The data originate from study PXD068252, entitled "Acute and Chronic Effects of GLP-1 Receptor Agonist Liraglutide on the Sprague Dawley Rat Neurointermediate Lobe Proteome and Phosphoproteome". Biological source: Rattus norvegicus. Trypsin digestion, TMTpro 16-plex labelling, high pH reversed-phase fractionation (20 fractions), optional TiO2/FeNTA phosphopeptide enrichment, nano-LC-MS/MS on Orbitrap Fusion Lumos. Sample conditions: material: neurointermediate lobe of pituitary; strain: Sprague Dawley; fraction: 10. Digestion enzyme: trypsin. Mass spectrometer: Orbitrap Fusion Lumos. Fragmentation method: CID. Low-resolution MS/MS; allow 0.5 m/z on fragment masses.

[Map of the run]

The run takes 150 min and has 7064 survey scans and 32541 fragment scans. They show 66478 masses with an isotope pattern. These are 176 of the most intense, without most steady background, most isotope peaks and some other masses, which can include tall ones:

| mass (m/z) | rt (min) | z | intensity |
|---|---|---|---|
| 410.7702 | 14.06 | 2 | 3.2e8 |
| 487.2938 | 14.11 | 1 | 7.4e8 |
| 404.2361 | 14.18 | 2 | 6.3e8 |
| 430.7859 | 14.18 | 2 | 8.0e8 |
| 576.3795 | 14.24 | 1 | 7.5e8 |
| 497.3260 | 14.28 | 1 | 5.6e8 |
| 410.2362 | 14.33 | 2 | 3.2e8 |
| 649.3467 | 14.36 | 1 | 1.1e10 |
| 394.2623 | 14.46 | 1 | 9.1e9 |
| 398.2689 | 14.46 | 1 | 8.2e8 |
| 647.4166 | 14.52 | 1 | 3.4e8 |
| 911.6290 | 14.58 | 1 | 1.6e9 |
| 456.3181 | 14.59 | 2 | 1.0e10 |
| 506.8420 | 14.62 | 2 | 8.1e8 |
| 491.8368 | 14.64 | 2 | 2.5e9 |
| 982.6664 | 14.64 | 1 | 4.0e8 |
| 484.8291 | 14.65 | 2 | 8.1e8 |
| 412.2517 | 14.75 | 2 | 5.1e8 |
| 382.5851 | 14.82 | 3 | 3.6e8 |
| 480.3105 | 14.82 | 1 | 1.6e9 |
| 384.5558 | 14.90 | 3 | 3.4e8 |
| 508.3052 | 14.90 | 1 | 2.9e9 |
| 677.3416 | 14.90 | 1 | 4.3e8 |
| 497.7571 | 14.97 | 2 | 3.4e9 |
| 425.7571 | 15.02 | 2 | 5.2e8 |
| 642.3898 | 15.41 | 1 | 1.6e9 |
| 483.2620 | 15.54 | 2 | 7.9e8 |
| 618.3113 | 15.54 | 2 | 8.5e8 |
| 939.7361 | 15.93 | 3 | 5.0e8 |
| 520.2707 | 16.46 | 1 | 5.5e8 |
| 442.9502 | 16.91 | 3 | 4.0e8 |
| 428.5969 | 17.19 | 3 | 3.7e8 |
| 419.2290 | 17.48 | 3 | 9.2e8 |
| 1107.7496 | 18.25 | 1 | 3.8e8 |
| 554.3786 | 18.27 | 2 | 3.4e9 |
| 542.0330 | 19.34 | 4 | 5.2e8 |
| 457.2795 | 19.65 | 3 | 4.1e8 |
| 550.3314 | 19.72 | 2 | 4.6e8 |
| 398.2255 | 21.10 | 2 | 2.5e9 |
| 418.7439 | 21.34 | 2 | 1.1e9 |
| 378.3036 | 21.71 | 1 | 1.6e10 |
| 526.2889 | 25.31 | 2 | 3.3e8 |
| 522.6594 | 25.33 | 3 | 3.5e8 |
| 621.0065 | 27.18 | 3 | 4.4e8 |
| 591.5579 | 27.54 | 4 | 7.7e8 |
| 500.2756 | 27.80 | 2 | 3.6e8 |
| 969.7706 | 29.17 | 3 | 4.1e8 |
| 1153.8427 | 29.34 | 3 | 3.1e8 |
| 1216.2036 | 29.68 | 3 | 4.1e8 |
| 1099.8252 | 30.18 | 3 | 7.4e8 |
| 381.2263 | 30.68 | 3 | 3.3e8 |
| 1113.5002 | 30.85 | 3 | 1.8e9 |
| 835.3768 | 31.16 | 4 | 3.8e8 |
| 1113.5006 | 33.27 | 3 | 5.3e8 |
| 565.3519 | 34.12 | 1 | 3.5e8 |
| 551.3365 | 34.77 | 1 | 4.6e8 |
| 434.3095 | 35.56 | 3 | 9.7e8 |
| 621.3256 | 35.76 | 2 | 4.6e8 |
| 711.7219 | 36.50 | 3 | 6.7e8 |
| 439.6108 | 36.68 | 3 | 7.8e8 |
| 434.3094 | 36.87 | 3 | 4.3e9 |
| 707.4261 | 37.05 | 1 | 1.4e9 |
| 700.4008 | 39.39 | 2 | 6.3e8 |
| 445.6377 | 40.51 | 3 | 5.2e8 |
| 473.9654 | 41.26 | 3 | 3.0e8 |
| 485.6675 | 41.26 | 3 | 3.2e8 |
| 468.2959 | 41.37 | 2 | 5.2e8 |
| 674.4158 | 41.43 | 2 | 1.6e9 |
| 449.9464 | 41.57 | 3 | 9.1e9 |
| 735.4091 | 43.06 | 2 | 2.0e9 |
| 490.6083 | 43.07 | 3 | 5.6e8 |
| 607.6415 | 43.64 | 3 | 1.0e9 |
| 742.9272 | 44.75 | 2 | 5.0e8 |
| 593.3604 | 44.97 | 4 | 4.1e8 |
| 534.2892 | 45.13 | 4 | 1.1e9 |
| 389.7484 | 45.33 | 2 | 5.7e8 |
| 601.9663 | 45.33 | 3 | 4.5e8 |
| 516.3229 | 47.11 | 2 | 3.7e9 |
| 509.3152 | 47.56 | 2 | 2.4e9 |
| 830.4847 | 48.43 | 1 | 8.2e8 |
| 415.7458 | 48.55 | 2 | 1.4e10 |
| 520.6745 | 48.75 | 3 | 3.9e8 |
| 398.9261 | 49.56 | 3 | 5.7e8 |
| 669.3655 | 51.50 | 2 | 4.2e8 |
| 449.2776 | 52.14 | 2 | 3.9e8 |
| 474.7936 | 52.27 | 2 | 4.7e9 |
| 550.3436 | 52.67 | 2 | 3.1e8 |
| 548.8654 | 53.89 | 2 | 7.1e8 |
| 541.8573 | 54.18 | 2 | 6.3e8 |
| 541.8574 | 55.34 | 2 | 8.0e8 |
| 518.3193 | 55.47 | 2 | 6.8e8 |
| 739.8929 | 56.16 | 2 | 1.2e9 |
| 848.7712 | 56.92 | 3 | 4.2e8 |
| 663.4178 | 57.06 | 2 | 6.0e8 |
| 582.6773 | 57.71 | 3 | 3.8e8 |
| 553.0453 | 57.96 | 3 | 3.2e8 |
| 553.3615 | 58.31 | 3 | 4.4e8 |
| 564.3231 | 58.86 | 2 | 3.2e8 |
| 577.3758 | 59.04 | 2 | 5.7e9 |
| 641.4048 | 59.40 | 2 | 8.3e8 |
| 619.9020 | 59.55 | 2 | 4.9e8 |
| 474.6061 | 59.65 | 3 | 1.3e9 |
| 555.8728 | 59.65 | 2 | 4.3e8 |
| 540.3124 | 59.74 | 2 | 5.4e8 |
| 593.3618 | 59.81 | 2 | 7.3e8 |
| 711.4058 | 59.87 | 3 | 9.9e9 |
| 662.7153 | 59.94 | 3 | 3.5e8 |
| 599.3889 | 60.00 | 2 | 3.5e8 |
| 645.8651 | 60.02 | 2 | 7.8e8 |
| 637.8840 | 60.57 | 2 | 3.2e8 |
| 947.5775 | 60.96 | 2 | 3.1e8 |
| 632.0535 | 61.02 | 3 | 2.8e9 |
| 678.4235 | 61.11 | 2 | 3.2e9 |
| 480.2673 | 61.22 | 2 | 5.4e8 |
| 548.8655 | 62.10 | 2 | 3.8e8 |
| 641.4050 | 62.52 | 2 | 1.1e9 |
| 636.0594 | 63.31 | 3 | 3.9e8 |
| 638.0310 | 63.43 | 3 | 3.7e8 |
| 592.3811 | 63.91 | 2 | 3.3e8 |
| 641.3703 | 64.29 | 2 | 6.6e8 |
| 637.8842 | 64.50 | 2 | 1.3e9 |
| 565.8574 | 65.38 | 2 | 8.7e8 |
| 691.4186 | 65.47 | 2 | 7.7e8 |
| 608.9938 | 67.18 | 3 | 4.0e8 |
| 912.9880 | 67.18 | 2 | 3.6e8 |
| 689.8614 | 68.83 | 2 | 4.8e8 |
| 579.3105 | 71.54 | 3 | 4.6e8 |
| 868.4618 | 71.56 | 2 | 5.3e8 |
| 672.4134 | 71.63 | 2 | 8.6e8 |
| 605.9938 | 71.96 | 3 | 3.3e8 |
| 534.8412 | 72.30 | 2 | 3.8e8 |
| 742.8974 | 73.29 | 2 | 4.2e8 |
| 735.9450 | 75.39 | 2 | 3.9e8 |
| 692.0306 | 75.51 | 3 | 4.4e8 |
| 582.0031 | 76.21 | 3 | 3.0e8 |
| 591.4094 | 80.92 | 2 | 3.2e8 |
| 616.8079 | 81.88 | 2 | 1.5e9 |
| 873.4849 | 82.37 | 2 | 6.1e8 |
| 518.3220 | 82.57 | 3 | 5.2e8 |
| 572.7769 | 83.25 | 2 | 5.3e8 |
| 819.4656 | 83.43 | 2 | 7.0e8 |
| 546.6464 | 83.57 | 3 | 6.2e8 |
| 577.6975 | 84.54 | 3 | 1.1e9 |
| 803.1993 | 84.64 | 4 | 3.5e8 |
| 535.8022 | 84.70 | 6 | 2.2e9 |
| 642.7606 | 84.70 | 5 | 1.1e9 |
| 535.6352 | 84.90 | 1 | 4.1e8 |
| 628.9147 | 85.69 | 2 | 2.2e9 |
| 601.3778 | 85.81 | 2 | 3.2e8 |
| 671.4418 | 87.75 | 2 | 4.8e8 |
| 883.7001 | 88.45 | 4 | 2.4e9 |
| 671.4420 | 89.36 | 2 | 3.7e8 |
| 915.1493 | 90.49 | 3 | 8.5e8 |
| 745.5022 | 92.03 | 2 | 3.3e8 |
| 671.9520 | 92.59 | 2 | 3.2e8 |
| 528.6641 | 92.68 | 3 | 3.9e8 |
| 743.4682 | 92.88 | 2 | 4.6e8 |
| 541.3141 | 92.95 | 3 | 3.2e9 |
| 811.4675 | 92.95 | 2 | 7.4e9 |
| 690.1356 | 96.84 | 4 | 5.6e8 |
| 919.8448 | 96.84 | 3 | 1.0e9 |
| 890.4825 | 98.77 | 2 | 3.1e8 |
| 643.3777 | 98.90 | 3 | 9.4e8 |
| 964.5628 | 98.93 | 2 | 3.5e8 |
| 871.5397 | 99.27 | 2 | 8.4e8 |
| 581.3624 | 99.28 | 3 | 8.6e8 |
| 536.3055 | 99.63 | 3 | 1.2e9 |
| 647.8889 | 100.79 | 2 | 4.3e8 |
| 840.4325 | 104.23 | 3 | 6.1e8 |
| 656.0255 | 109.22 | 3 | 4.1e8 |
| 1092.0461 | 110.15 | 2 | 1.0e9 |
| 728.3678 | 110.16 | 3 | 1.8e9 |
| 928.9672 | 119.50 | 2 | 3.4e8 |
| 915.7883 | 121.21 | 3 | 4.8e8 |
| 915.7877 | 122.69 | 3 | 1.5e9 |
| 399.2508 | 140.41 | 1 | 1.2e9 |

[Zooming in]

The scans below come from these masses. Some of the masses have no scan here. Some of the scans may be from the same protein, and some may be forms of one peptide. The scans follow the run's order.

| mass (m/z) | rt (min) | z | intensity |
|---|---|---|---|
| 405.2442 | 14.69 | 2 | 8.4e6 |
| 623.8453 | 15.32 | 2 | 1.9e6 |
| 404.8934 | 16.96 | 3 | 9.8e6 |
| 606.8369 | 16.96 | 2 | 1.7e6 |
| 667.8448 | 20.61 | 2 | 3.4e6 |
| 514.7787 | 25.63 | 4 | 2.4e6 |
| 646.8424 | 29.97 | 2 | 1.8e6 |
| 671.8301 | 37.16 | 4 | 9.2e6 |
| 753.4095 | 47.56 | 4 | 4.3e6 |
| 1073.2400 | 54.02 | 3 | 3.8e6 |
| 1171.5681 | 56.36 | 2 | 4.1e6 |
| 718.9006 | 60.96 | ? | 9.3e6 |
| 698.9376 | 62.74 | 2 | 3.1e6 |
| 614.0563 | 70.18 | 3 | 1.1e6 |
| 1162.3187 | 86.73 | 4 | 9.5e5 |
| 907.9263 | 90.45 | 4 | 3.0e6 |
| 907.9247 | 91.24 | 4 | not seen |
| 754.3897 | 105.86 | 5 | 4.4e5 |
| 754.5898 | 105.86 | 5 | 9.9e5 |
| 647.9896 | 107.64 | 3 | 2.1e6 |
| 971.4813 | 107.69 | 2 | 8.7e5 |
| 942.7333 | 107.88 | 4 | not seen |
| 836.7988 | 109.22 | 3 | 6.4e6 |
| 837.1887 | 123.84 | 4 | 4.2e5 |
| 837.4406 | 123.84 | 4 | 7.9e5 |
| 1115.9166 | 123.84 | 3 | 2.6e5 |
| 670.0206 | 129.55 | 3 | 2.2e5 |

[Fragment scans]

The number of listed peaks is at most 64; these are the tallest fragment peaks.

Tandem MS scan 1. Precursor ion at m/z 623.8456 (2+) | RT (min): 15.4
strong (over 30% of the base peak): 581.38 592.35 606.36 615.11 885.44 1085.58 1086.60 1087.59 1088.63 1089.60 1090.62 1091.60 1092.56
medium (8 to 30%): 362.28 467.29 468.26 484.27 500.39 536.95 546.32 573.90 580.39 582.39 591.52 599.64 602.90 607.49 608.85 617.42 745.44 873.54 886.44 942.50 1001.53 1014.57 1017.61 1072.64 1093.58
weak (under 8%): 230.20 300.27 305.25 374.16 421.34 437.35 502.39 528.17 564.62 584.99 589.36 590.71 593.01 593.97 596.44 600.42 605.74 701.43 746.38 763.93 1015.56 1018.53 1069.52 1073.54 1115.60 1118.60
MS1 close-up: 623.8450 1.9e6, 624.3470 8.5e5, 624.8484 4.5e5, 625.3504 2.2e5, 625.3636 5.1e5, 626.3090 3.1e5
Plausible peptides:
1) (tmtpro)-GPSAQQQAR, 99%
What each peak is:
y3	374.16
y4	502.39
y6	701.43
y8	885.44
b1	362.28
b3	546.32
b4	617.42
b5	745.44
b6	873.54
b7	1001.53
b8	1072.64
y4-H2O	484.27
a4	589.36
p-H2O++	615.11
b5 isotope	746.38
y8 isotope	886.44
b8 isotope	1073.54

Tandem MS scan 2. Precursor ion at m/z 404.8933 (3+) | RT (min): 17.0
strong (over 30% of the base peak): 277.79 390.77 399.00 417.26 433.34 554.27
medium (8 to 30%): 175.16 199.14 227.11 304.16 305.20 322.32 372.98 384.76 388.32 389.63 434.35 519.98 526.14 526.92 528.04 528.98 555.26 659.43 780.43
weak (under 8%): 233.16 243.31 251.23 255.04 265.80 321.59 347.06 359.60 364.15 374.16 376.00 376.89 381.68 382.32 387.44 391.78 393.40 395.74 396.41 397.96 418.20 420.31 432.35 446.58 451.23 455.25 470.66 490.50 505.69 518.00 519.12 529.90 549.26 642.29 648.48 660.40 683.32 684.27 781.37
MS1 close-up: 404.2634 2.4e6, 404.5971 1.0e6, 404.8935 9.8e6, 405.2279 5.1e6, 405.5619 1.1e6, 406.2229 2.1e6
Plausible peptides:
1) (tmtpro)-QPEHLER, 99%
What each peak is:
y1	175.16
y2	304.16
y3	417.26
y4	554.27
y4++	277.79
y5	683.32
y6	780.43
y6++	390.77
b1	433.34
b3	659.43
b5++	455.25
b6++	519.98
y3 isotope	418.20
b1 isotope	434.35
y4 isotope	555.26
b3 isotope	660.40
y5 isotope	684.27
y6 isotope	781.37

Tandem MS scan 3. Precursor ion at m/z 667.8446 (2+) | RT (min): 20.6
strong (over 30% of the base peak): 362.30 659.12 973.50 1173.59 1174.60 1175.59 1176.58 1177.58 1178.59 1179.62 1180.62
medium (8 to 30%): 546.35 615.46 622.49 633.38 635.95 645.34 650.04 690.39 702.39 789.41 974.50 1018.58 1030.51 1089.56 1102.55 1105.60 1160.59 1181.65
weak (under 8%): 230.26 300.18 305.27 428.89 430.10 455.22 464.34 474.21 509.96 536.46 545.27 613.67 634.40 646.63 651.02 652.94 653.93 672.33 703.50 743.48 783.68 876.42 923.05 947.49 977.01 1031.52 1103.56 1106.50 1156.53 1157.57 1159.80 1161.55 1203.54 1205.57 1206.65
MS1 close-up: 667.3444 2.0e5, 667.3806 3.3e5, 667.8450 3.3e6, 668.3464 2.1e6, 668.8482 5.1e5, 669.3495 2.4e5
Plausible peptides:
1) (tmtpro)-GPSSGPC(cam)AAAR, 99%
What each peak is:
y6	645.34
y7	702.39
y8	789.41
y9	876.42
y10	973.50
b1	362.30
b3	546.35
b4	633.38
b5	690.39
b7	947.49
b8	1018.58
b9	1089.56
b10	1160.59
y3-NH3	300.18
b4-H2O	615.46
b5-H2O	672.33
p-H2O++	659.12
b4 isotope	634.40
y7 isotope	703.50
y10 isotope	974.50
b10 isotope	1161.55

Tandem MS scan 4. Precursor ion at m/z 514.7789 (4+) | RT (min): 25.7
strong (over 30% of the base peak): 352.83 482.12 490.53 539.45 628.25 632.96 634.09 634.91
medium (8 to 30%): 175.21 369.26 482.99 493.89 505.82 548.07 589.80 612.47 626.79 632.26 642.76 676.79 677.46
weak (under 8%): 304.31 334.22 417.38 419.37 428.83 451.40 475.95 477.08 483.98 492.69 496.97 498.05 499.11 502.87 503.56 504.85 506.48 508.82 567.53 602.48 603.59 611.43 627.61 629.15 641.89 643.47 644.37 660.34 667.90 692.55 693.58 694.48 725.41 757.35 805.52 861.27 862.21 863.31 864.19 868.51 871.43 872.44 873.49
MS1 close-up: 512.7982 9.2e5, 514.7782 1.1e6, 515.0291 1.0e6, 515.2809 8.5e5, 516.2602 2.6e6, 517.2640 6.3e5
Plausible peptides:
1) (tmtpro)-RQDEEDGSLK(tmtpro)DR, 99%
What each peak is:
y1	175.21
y6++	490.53
y7++	548.07
y8++	612.47
y9++	676.79
b3++	352.83
b5++	482.12
b6++	539.45
b8++	611.43
b10+++	589.80
b11+++	628.25

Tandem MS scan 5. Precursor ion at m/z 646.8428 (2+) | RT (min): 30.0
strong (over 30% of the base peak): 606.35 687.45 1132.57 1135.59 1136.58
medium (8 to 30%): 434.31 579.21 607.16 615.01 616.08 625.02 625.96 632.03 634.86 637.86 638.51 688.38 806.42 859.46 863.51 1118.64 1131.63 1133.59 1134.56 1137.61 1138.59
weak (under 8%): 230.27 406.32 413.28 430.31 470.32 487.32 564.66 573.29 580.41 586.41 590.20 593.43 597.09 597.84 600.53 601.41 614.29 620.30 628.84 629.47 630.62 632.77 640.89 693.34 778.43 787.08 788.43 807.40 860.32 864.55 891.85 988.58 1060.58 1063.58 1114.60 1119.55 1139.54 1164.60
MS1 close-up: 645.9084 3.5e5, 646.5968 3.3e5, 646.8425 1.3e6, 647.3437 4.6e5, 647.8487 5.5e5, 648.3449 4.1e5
Plausible peptides:
1) (tmtpro)-EGDSLGPGTR, 99%
What each peak is:
y4	430.31
y5	487.32
y6	600.53
y7	687.45
y9	859.46
b1	434.31
b3	606.35
b4	693.34
b5	806.42
b6	863.51
b9	1118.64
y4-NH3	413.28
y5-NH3	470.32
b5-H2O	788.43
a1	406.32
a5	778.43
p-H2O++	637.86
y6 isotope	601.41
b3 isotope	607.16
y7 isotope	688.38
b5 isotope	807.40
y9 isotope	860.32
b6 isotope	864.55
b9 isotope	1119.55

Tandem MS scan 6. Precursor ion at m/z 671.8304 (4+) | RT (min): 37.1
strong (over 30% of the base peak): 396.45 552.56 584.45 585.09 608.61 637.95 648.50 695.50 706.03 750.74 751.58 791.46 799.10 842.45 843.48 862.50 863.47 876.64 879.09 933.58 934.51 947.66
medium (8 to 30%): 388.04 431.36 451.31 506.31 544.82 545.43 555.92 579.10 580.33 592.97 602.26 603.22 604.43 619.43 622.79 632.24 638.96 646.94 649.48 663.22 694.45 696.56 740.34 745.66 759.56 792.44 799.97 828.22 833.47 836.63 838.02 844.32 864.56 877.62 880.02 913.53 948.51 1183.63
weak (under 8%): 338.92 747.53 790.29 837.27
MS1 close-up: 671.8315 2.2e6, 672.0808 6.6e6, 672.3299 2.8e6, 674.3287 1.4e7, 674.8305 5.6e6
Plausible peptides:
1) (tmtpro)-SNLGADAPHQN(deam)GEC(cam)HPNEK(tmtpro), 98%
What each peak is:
y1	451.31
y2	580.33
y3	694.45
y4	791.46
y4++	396.45
y6++	544.82
y8++	637.95
y9++	695.50
y10++	759.56
y11++	828.22
y11+++	552.56
y12++	876.64
y13+++	608.61
y14+++	646.94
b2	506.31
b3	619.43
b5	747.53
b6	862.50
b7	933.58
b9++	584.45
b10++	648.50
b11++	706.03
b13++	799.10
b14++	879.09
b15++	947.66
b15+++	632.24
b18+++	745.66
y4 isotope	792.44
b6 isotope	863.47
b7 isotope	934.51

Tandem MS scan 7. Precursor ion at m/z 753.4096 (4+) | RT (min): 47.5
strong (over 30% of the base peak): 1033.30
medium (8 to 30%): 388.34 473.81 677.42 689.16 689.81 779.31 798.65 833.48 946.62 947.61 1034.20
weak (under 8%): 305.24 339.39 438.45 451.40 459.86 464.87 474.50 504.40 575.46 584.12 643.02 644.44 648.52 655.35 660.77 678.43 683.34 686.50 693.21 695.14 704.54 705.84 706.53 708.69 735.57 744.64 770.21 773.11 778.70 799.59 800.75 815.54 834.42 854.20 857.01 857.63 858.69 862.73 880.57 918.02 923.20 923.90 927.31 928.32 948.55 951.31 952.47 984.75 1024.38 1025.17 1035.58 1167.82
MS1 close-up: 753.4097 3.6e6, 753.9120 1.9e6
Plausible peptides:
1) LEEAAK(tmtpro)PDEQGQDEGK(tmtpro)PEK(tmtpro), 99%
What each peak is:
y1	451.40
y3	677.42
y9++	798.65
y10++	862.73
y11++	927.31
y12++	984.75
y13++	1033.30
y13+++	689.16
y14+++	833.48
b6	946.62
b6++	473.81
b9++	644.44
b14++	923.20
y3 isotope	678.43
b6 isotope	947.61

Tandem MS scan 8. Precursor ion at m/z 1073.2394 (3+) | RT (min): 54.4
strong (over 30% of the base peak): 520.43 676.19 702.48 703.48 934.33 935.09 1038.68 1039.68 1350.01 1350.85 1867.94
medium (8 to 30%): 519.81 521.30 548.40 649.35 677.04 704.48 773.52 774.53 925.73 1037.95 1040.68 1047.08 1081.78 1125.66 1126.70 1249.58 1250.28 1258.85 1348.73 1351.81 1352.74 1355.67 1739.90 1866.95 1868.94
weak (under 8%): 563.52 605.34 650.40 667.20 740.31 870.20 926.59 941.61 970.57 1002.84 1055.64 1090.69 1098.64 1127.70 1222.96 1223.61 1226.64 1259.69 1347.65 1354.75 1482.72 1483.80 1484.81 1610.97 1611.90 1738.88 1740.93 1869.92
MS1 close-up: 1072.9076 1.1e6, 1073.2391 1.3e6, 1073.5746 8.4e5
Plausible peptides:
1) (tmtpro)-GGTPPQQQQQ(deam)QQQQPGASPPAAPGPK(tmtpro), 20%
2) (tmtpro)-GGTPPQQQQQQ(deam)QQQPGASPPAAPGPK(tmtpro), 20%
3) (tmtpro)-GGTPPQQQQQQQ(deam)QQPGASPPAAPGPK(tmtpro), 15%
4) (tmtpro)-GGTPPQQQQQQQQQ(deam)PGASPPAAPGPK(tmtpro), 15%
Positional isomers that this scan does not fully resolve.
What each peak is (top candidate):
y2	548.40
y3	605.34
y4	702.48
y5	773.52
y7	941.61
y8	1038.68
y8++	519.81
y9	1125.66
y9++	563.52
y12	1350.85
y12++	676.19
y23++	1350.01
b3	520.43
b7	970.57
b8	1098.64
b9	1226.64
b10	1355.67
b11	1483.80
b12	1611.90
b13	1739.90
b14	1867.94
b14++	934.33
b17++	1047.08
b18++	1090.69
b21++	1223.61
b22++	1258.85
b14-H2O++	925.73
b17-H2O++	1037.95
b18-H2O++	1081.78
b22-H2O++	1249.58
b3 isotope	521.30
y4 isotope	703.48
y5 isotope	774.53
y12 isotope	1351.81
b11 isotope	1484.81
b13 isotope	1740.93
b14 isotope	1868.94

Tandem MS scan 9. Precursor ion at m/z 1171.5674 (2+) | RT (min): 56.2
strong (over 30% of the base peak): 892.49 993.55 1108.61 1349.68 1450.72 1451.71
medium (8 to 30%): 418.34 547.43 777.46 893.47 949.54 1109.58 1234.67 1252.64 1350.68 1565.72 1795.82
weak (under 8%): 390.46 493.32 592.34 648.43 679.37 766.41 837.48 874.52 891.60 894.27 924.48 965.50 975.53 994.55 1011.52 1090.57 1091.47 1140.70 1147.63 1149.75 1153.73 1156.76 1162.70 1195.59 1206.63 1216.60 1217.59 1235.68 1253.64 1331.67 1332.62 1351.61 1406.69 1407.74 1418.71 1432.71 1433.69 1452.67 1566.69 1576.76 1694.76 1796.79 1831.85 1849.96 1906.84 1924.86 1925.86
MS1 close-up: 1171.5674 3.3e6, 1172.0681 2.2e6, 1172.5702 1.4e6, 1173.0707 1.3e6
Plausible peptides:
1) (tmtpro)-LETEDTPGSPSSASSVSSGSR, 99%
What each peak is:
y5	493.32
y6	592.34
y7	679.37
y8	766.41
y9	837.48
y10	924.48
y11	1011.52
y12	1108.61
y13	1195.59
y14	1252.64
y15	1349.68
y16	1450.72
y17	1565.72
y18	1694.76
y19	1795.82
y20	1924.86
b1	418.34
b2	547.43
b3	648.43
b4	777.46
b5	892.49
b6	993.55
b8	1147.63
b9	1234.67
b11	1418.71
b13	1576.76
b16	1849.96
y16-H2O	1432.71
y20-H2O	1906.84
b5-H2O	874.52
b6-H2O	975.53
b9-H2O	1216.60
b16-H2O	1831.85
a1	390.46
a6	965.50
a9	1206.63
p-H2O++	1162.70
b5 isotope	893.47
y12 isotope	1109.58
y14 isotope	1253.64
y15 isotope	1350.68
y16 isotope	1451.71
y17 isotope	1566.69
y19 isotope	1796.79
y20 isotope	1925.86

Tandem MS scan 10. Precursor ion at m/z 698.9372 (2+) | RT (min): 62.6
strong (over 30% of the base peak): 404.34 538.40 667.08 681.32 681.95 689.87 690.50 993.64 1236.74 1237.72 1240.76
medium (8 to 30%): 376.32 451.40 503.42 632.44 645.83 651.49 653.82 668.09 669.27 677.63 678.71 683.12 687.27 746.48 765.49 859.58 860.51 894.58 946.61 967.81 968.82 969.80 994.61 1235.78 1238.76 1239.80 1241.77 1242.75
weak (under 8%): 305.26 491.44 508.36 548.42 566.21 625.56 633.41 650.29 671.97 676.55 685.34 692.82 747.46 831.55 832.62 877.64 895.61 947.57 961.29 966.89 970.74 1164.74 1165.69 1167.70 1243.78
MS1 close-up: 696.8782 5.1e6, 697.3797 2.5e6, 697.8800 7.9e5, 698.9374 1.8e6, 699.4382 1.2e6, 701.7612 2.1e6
Plausible peptides:
1) (tmtpro)-VVENISK(tmtpro), 99%
What each peak is:
y1	451.40
y2	538.40
y3	651.49
y4	765.49
y5	894.58
y6	993.64
b1	404.34
b2	503.42
b3	632.44
b4	746.48
b5	859.58
b6	946.61
y5-NH3	877.64
a1	376.32
a5	831.55
p-H2O++	689.87
b5 isotope	860.51
y5 isotope	895.61
b6 isotope	947.57
y6 isotope	994.61

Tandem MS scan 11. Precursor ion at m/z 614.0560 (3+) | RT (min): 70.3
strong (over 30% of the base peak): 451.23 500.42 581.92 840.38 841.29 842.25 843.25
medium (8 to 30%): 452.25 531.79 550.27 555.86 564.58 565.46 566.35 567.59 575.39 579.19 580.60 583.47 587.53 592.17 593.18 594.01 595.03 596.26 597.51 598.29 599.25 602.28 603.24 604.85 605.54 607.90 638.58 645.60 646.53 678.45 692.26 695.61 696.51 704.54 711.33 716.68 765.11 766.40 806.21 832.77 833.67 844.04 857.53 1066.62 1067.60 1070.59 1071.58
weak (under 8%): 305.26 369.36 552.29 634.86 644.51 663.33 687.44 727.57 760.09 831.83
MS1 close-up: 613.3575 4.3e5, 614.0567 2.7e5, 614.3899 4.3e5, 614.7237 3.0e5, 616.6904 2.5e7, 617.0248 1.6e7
Plausible peptides:
1) (tmtpro)-K(tmtpro)YVYLNK(tmtpro), 95%
What each peak is:
y1	451.23
y2	565.46
y3	678.45
y4	841.29
y6++	552.29
b1++	369.36
b3++	500.42
b4++	581.92
b5++	638.58
b6++	695.61
y1 isotope	452.25
y2 isotope	566.35

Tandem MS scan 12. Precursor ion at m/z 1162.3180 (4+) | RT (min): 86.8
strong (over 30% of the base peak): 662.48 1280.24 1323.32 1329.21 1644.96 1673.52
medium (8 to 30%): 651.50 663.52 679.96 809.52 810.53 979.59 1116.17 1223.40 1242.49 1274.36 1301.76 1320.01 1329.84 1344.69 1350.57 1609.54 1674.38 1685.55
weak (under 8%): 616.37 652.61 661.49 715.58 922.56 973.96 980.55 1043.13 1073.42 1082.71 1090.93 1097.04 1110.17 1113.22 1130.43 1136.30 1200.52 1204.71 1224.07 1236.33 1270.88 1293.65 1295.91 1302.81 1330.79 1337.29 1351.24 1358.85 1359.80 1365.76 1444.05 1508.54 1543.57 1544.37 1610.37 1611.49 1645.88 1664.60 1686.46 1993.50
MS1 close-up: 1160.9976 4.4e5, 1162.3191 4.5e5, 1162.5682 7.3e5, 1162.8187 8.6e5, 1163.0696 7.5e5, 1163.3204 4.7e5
Plausible peptides:
1) TGASEAVPSEGK(tmtpro)GELEHSQQEEDGEEAMAGPPQGLFPGGK(tmtpro), 90%
What each peak is:
y4	662.48
y5	809.52
y6	922.56
y7	979.59
y9	1204.71
y10	1301.76
y10++	651.50
y11	1358.85
y11++	679.96
y12++	715.58
y33+++	1344.69
b7	616.37
b23++	1350.57
b26++	1508.54
b28++	1609.54
b29++	1644.96
b30++	1673.52
b30+++	1116.17
b33+++	1223.40
b34+++	1242.49
b35+++	1280.24
b36+++	1329.21
y23-H2O++ or b36-H2O+++	1323.32
y4 isotope	663.52
y5 isotope	810.53
y7 isotope	980.55
y10 isotope	1302.81
y11 isotope	1359.80

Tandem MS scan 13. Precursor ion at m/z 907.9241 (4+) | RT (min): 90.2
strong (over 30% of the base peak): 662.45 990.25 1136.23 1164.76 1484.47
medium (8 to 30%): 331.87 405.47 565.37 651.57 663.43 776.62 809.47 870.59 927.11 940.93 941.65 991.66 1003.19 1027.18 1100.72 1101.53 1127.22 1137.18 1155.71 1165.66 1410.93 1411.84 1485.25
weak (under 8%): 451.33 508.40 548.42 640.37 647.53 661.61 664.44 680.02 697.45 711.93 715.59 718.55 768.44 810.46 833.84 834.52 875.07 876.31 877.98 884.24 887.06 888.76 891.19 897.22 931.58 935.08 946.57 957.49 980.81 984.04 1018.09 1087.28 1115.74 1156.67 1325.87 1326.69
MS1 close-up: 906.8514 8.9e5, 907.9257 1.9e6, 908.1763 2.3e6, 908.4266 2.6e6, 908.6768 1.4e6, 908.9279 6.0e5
Against scan 12, the neutral mass is about 1017.58 Da lighter. The peaks in common include that scan's y4, y5, y10++ and y11++. Moved by the same mass, divided by the ion's charge: that scan's b28++ to 1100.72 (b16++ here), b29++ to 1136.23 (b17++ here), b30++ to 1164.76 (b18++ here).
Plausible peptides:
1) (tmtpro)-GELEHS(ph)QQEEDGEEAM(ox)AGPPQGLFPGGK(tmtpro), 75%
What each peak is:
y1	451.33
y2	508.40
y3	565.37
y4	662.45
y4++	331.87
y5	809.47
y5++	405.47
y10++	651.57
y11++	680.02
b5	870.59
b8++	647.53
b9++	711.93
b10++	776.62
b11++	833.84
b13++	927.11
b14++	991.66
b15++	1027.18
b16++	1100.72
b17++	1136.23
b18++	1164.76
b21++	1325.87
b23++	1410.93
b24++	1484.47
y3-NH3	548.42
b13-H3PO4++	877.98
b15-H2O++	1018.09
b17-H3PO4++	1087.28
b17-H2O++	1127.22
b18-H3PO4++	1115.74
b18-H2O++	1155.71
y4 isotope	663.43
y5 isotope	810.46

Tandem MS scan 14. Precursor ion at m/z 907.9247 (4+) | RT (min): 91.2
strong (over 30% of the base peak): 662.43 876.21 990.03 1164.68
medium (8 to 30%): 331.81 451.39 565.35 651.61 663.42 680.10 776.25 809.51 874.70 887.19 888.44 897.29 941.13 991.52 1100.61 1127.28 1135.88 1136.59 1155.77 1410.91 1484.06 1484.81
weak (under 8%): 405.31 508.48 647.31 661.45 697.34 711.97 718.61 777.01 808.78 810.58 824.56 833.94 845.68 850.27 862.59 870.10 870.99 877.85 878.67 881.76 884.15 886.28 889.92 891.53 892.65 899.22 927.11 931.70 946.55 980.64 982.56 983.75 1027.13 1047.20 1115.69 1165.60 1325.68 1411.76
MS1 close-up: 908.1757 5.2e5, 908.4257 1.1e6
Relative to scan 12, this peptide measures about 1017.57 Da lighter. Shared peaks include scan 12's y4, y5, y10++ and y11++. Shifted by that mass, divided by the ion's charge: scan 12's b28++ to 1100.61 (b16++ here), b29++ to 1135.88 (b17++ here), b30++ to 1164.68 (b18++ here).
Plausible peptides:
1) (tmtpro)-GELEHS(ph)QQEEDGEEAM(ox)AGPPQGLFPGGK(tmtpro), 90%
What each peak is:
y1	451.39
y2	508.48
y3	565.35
y4	662.43
y4++	331.81
y5	809.51
y5++	405.31
y10++	651.61
y11++	680.10
y14++	824.56
b8++	647.31
b9++	711.97
b10++	776.25
b11++	833.94
b12++	862.59
b13++	927.11
b14++	991.52
b15++	1027.13
b16++	1100.61
b17++	1135.88
b18++	1164.68
b21++	1325.68
b23++	1410.91
b13-H3PO4++	877.85
b18-H3PO4++	1115.69
b18-H2O++	1155.77
b24++ or b25-H3PO4++	1484.06
y4 isotope	663.42
y5 isotope	810.58

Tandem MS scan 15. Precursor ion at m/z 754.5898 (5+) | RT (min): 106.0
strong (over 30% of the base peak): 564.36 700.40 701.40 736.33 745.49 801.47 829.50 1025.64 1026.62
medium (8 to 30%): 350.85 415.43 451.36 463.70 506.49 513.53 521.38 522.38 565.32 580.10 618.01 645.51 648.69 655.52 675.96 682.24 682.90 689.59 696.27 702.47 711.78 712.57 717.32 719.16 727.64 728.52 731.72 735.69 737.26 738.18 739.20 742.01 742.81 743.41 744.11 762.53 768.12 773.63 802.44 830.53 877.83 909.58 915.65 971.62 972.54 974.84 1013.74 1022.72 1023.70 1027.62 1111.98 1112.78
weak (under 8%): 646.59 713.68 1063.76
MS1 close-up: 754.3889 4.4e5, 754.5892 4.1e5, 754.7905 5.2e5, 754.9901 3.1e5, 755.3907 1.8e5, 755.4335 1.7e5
Plausible peptides:
1) (tmtpro)-GAMPPAPVPPGTPAPP(ox)GPAAMMPDGTLGLTPPTTER isolated at M+1, 60%
2) (tmtpro)-GAMPPAPVPPGTPAPPGPAAM(ox)MPDGTLGLTPPTTER isolated at M+1, 5%
3) (tmtpro)-GAMPPAPVPPGTPAPPGPAAMM(ox)PDGTLGLTPPTTER isolated at M+1, 5%
4) (tmtpro)-GAMPPAPVPP(ox)GTPAPPGPAAMMPDGTLGLTPPTTER isolated at M+1, 5%
Positional isomers that this scan does not fully resolve.
What each peak is (top candidate):
y6	700.40
y6++	350.85
y7	801.47
y9	971.62
y21++	1063.76
b3	564.36
b6	829.50
b8	1025.64
b3 isotope	565.32
y6 isotope	701.40
y7 isotope	802.44
b6 isotope	830.53
y9 isotope	972.54

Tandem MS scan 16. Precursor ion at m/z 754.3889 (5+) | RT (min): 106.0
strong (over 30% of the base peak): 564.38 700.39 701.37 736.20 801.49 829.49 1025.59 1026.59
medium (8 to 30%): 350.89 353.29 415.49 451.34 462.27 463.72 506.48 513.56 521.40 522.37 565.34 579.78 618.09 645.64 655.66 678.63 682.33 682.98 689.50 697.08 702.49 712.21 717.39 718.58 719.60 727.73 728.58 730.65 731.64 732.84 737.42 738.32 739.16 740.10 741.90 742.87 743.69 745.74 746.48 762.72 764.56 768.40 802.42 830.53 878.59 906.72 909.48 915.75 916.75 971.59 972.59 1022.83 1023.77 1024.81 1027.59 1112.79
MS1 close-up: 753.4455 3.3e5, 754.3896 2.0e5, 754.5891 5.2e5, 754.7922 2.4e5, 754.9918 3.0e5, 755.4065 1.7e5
Plausible peptides:
1) (tmtpro)-GAMPPAPVPPGTPAPPGPAAM(ox)MPDGTLGLTPPTTER, 25%
2) (tmtpro)-GAMPPAPVPPGTPAPPGPAAMM(ox)PDGTLGLTPPTTER, 25%
Positional isomers that this scan does not fully resolve.
What each peak is (top candidate):
y6	700.39
y6++	350.89
y7	801.49
y9	971.59
b3	564.38
b6	829.49
b8	1025.59
b3 isotope	565.34
y6 isotope	701.37
y7 isotope	802.42
b6 isotope	830.53
b8 isotope	1026.59

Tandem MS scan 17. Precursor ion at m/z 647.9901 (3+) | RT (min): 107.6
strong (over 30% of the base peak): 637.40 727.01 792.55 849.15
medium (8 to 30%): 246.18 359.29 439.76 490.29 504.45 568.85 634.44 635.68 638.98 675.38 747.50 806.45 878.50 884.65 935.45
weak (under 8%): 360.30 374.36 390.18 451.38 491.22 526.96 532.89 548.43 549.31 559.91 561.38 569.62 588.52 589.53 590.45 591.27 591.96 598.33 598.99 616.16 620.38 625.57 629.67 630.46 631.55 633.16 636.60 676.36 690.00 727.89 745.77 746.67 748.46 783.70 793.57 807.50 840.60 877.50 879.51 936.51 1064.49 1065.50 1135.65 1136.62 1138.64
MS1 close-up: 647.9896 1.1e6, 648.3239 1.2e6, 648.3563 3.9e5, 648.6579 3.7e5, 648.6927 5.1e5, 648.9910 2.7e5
Plausible peptides:
1) (tmtpro)-GTGGGLMEEMNAMLAR, 99%
What each peak is:
y2	246.18
y3	359.29
y4	490.29
y5	561.38
y6	675.38
y7	806.45
y8	935.45
y9	1064.49
y9++	532.89
y10++	598.33
b6	747.50
b7	878.50
b7++	439.76
b8++	504.45
b9	1136.62
b9++	568.85
b12++	727.01
b13++	792.55
b14++	849.15
b15++	884.65
b5 or b10++	634.44
y3 isotope	360.30
y4 isotope	491.22
y6 isotope	676.36
b6 isotope	748.46
y7 isotope	807.50
b7 isotope	879.51
y8 isotope	936.51
y9 isotope	1065.50

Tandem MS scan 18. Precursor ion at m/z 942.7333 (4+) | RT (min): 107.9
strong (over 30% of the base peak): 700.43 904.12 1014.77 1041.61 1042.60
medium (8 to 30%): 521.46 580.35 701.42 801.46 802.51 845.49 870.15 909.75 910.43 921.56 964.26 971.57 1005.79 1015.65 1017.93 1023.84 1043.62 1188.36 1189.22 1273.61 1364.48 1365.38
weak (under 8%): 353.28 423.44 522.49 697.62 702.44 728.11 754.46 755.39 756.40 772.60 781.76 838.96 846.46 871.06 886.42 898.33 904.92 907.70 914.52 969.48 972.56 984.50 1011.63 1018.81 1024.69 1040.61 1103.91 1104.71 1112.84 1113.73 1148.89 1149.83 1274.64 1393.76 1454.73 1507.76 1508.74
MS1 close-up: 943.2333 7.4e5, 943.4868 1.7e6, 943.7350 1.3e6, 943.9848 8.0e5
Plausible peptides:
1) (tmtpro)-GAM(ox)PPAPVPPGTPAPPGPAAMMPDGTLGLTPPTTER, 90%
What each peak is:
y6	700.43
y7	801.46
y8	914.52
y9	971.57
y14	1454.73
y14++	728.11
y24++	1188.36
y28++	1364.48
b3	580.35
b6	845.49
b8	1041.61
b8++	521.46
b12	1393.76
y19-H2O++	969.48
y6 isotope	701.42
y7 isotope	802.51
b6 isotope	846.46
y9 isotope	972.56
b8 isotope	1042.60

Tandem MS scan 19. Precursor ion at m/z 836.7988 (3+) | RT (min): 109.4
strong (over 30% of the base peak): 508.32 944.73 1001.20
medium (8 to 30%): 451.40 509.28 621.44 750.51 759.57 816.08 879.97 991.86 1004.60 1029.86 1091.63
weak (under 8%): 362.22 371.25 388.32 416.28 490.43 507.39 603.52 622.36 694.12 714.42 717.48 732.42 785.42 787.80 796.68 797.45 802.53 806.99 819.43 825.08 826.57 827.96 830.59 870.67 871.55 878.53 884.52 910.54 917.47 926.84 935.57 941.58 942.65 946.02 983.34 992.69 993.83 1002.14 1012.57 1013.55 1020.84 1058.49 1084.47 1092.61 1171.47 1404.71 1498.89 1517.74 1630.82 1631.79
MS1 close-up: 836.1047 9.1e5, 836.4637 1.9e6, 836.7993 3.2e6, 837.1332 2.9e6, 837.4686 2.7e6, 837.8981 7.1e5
Plausible peptides:
1) (tmtpro)-GPGSGGLSSSPSEILQELGK(tmtpro), 99%
What each peak is:
y1	451.40
y2	508.32
y3	621.44
y4	750.51
y5	878.53
y12++	796.68
b1	362.22
b6	717.48
b7	830.59
b8	917.47
b9	1004.60
b10	1091.63
b13	1404.71
b14	1517.74
b14++	759.57
b15	1630.82
b15++	816.08
b16++	879.97
b17++	944.73
b18++	1001.20
b19++	1029.86
y2-H2O	490.43
y4-H2O	732.42
b15-H2O++	806.99
b17-H2O++	935.57
a7	802.53
b18-H2O++ or y6	991.86
y2 isotope	509.28
y3 isotope	622.36
b10 isotope	1092.61
b15 isotope	1631.79

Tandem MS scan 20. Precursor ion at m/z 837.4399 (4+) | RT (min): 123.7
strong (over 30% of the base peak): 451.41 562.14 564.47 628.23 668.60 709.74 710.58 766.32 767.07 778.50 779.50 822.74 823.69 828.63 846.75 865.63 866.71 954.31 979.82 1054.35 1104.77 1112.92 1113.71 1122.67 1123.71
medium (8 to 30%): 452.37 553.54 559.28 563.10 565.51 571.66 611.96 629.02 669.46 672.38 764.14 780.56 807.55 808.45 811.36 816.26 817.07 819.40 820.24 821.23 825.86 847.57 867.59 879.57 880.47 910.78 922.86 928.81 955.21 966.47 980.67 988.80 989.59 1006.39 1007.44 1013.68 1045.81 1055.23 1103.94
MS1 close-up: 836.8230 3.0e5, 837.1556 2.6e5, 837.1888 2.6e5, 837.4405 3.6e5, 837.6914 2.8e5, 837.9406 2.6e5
Plausible peptides:
1) (tmtpro)-MQTTIQDNVENLQSSMVPFANELK(tmtpro) isolated at M+1, 85%
What each peak is:
y1	451.41
y2	564.47
y4	807.55
y11++	764.14
y15++	1006.39
b5	879.57
b12++	846.75
b13++	910.78
b14++	954.31
y17++ or b17++	1112.92
y7 or b7	1122.67
y1 isotope	452.37
y2 isotope	565.51
y4 isotope	808.45
b5 isotope	880.47

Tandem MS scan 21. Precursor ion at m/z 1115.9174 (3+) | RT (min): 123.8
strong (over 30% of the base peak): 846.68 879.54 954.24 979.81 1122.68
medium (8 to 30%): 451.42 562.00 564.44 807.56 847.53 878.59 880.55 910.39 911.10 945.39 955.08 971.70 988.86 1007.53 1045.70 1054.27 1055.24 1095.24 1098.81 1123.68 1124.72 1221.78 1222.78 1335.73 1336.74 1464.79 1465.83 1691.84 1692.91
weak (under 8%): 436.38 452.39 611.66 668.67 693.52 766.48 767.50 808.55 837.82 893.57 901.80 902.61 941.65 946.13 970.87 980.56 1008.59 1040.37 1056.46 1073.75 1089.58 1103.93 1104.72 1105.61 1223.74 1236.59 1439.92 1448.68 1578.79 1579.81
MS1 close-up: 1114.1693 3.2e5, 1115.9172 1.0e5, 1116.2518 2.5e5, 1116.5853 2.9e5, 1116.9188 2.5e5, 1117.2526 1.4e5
Plausible peptides:
1) (tmtpro)-MQTTIQDNVENLQSSMVPFANELK(tmtpro), 99%
What each peak is:
y1	451.42
y2	564.44
y3	693.52
y4	807.56
y5	878.59
y7	1122.68
y8	1221.78
y10	1439.92
y14++	941.65
b1	436.38
b4	766.48
b5	879.54
b6	1007.53
b8	1236.59
b9	1335.73
b10	1464.79
b11	1578.79
b12	1691.84
b12++	846.68
b13++	910.39
b14++	954.24
b16-H2O++	1054.27
y7++ or b7++	562.00
y1 isotope	452.39
y4 isotope	808.55
b5 isotope	880.55
y7 isotope	1123.68
y8 isotope	1222.78
b9 isotope	1336.74
b10 isotope	1465.83
b11 isotope	1579.81
b12 isotope	1692.91

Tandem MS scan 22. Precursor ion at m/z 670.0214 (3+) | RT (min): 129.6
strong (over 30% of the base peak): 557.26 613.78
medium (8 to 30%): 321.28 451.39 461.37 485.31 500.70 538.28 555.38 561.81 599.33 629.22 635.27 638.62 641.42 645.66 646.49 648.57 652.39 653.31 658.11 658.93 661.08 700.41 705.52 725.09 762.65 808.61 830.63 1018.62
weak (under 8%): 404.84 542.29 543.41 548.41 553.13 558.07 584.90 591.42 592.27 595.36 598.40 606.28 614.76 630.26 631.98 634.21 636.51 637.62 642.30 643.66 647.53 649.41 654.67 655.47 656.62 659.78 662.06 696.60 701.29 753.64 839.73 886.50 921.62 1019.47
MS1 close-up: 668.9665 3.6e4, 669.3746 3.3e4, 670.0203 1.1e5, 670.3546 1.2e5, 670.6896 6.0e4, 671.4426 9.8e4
Plausible peptides:
1) (tmtpro)-ILNYLNSWTGGPGPQS, 90%
What each peak is:
y5	485.31
y6	542.29
y7	599.33
y8	700.41
y9	886.50
b4	808.61
b5	921.62
b9++	705.52
b11++	762.65
b6-NH3	1018.62
b10-H2O++	725.09
b13-H2O++	830.63
y8 isotope	701.29
b6-NH3 isotope	1019.47

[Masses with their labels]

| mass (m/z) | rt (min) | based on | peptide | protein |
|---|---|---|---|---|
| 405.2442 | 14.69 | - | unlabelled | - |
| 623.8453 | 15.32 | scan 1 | (tmtpro)-GPSAQQQAR | Chga |
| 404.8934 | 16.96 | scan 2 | (tmtpro)-QPEHLER | Vasp |
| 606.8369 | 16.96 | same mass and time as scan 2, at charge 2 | (tmtpro)-QPEHLER | Vasp |
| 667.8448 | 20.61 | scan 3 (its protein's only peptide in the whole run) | (tmtpro)-GPSSGPC(cam)AAAR | Prex1 (rests on one peptide) |
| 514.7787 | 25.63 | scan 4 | (tmtpro)-RQDEEDGSLK(tmtpro)DR | Fryl |
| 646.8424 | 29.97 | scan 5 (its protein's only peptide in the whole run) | (tmtpro)-EGDSLGPGTR | Usp35 (rests on one peptide) |
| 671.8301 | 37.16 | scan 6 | (tmtpro)-SNLGADAPHQN(deam)GEC(cam)HPNEK(tmtpro) | Hsph1 |
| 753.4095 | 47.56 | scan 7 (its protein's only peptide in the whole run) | LEEAAK(tmtpro)PDEQGQDEGK(tmtpro)PEK(tmtpro) | Tceal6 (rests on one peptide) |
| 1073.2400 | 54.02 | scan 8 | (tmtpro)-GGTPPQQQQQ(deam)QQQQPGASPPAAPGPK(tmtpro) (only a guess) | Gls (or a close relative), if the peptide is right |
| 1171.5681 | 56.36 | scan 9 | (tmtpro)-LETEDTPGSPSSASSVSSGSR | Lmnb2 |
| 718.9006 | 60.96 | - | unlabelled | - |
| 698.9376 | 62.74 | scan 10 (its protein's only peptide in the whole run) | (tmtpro)-VVENISK(tmtpro) | Fbxl20 (rests on one peptide) |
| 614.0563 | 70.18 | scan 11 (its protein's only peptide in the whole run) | (tmtpro)-K(tmtpro)YVYLNK(tmtpro) | Enpp1 (rests on one peptide) |
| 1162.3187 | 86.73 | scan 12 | TGASEAVPSEGK(tmtpro)GELEHSQQEEDGEEAMAGPPQGLFPGGK(tmtpro) | Chga |
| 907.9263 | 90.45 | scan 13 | (tmtpro)-GELEHS(ph)QQEEDGEEAM(ox)AGPPQGLFPGGK(tmtpro) (uncertain) | Chga, if the peptide is right |
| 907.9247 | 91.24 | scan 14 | (tmtpro)-GELEHS(ph)QQEEDGEEAM(ox)AGPPQGLFPGGK(tmtpro) | Chga |
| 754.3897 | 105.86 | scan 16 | (tmtpro)-GAMPPAPVPPGTPAPPGPAAM(ox)MPDGTLGLTPPTTER (only a guess) | Nono, if the peptide is right |
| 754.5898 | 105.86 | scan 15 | (tmtpro)-GAMPPAPVPPGTPAPP(ox)GPAAMMPDGTLGLTPPTTER isolated at M+1 (uncertain) | Nono, if the peptide is right |
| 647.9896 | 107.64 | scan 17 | (tmtpro)-GTGGGLMEEMNAMLAR | Vasp |
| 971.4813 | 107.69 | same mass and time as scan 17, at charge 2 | (tmtpro)-GTGGGLMEEMNAMLAR | Vasp |
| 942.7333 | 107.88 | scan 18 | (tmtpro)-GAM(ox)PPAPVPPGTPAPPGPAAMMPDGTLGLTPPTTER | Nono |
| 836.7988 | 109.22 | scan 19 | (tmtpro)-GPGSGGLSSSPSEILQELGK(tmtpro) | Gls (or a close relative) |
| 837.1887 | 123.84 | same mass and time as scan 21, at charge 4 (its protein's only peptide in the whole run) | (tmtpro)-MQTTIQDNVENLQSSMVPFANELK(tmtpro) | Apoa4 (rests on one peptide) |
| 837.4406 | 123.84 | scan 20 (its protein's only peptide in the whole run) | (tmtpro)-MQTTIQDNVENLQSSMVPFANELK(tmtpro) isolated at M+1 | Apoa4 (rests on one peptide) |
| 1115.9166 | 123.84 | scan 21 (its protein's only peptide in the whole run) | (tmtpro)-MQTTIQDNVENLQSSMVPFANELK(tmtpro) | Apoa4 (rests on one peptide) |
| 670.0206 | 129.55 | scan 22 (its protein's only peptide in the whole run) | (tmtpro)-ILNYLNSWTGGPGPQS | Smim26 (rests on one peptide) |

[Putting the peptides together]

- Scans 1, 12 and 14: 3 peptides of Chromogranin-A (Chga, P10354). These scans cover residues 218-226 and 295-334 of its 466 residues. Scan 13 may belong here too.
- Scans 2 and 17: 2 peptides of Vasodilator-stimulated phosphoprotein (Vasp, F7EWC1). These scans cover residues 219-225 and 329-344 of its 451 residues.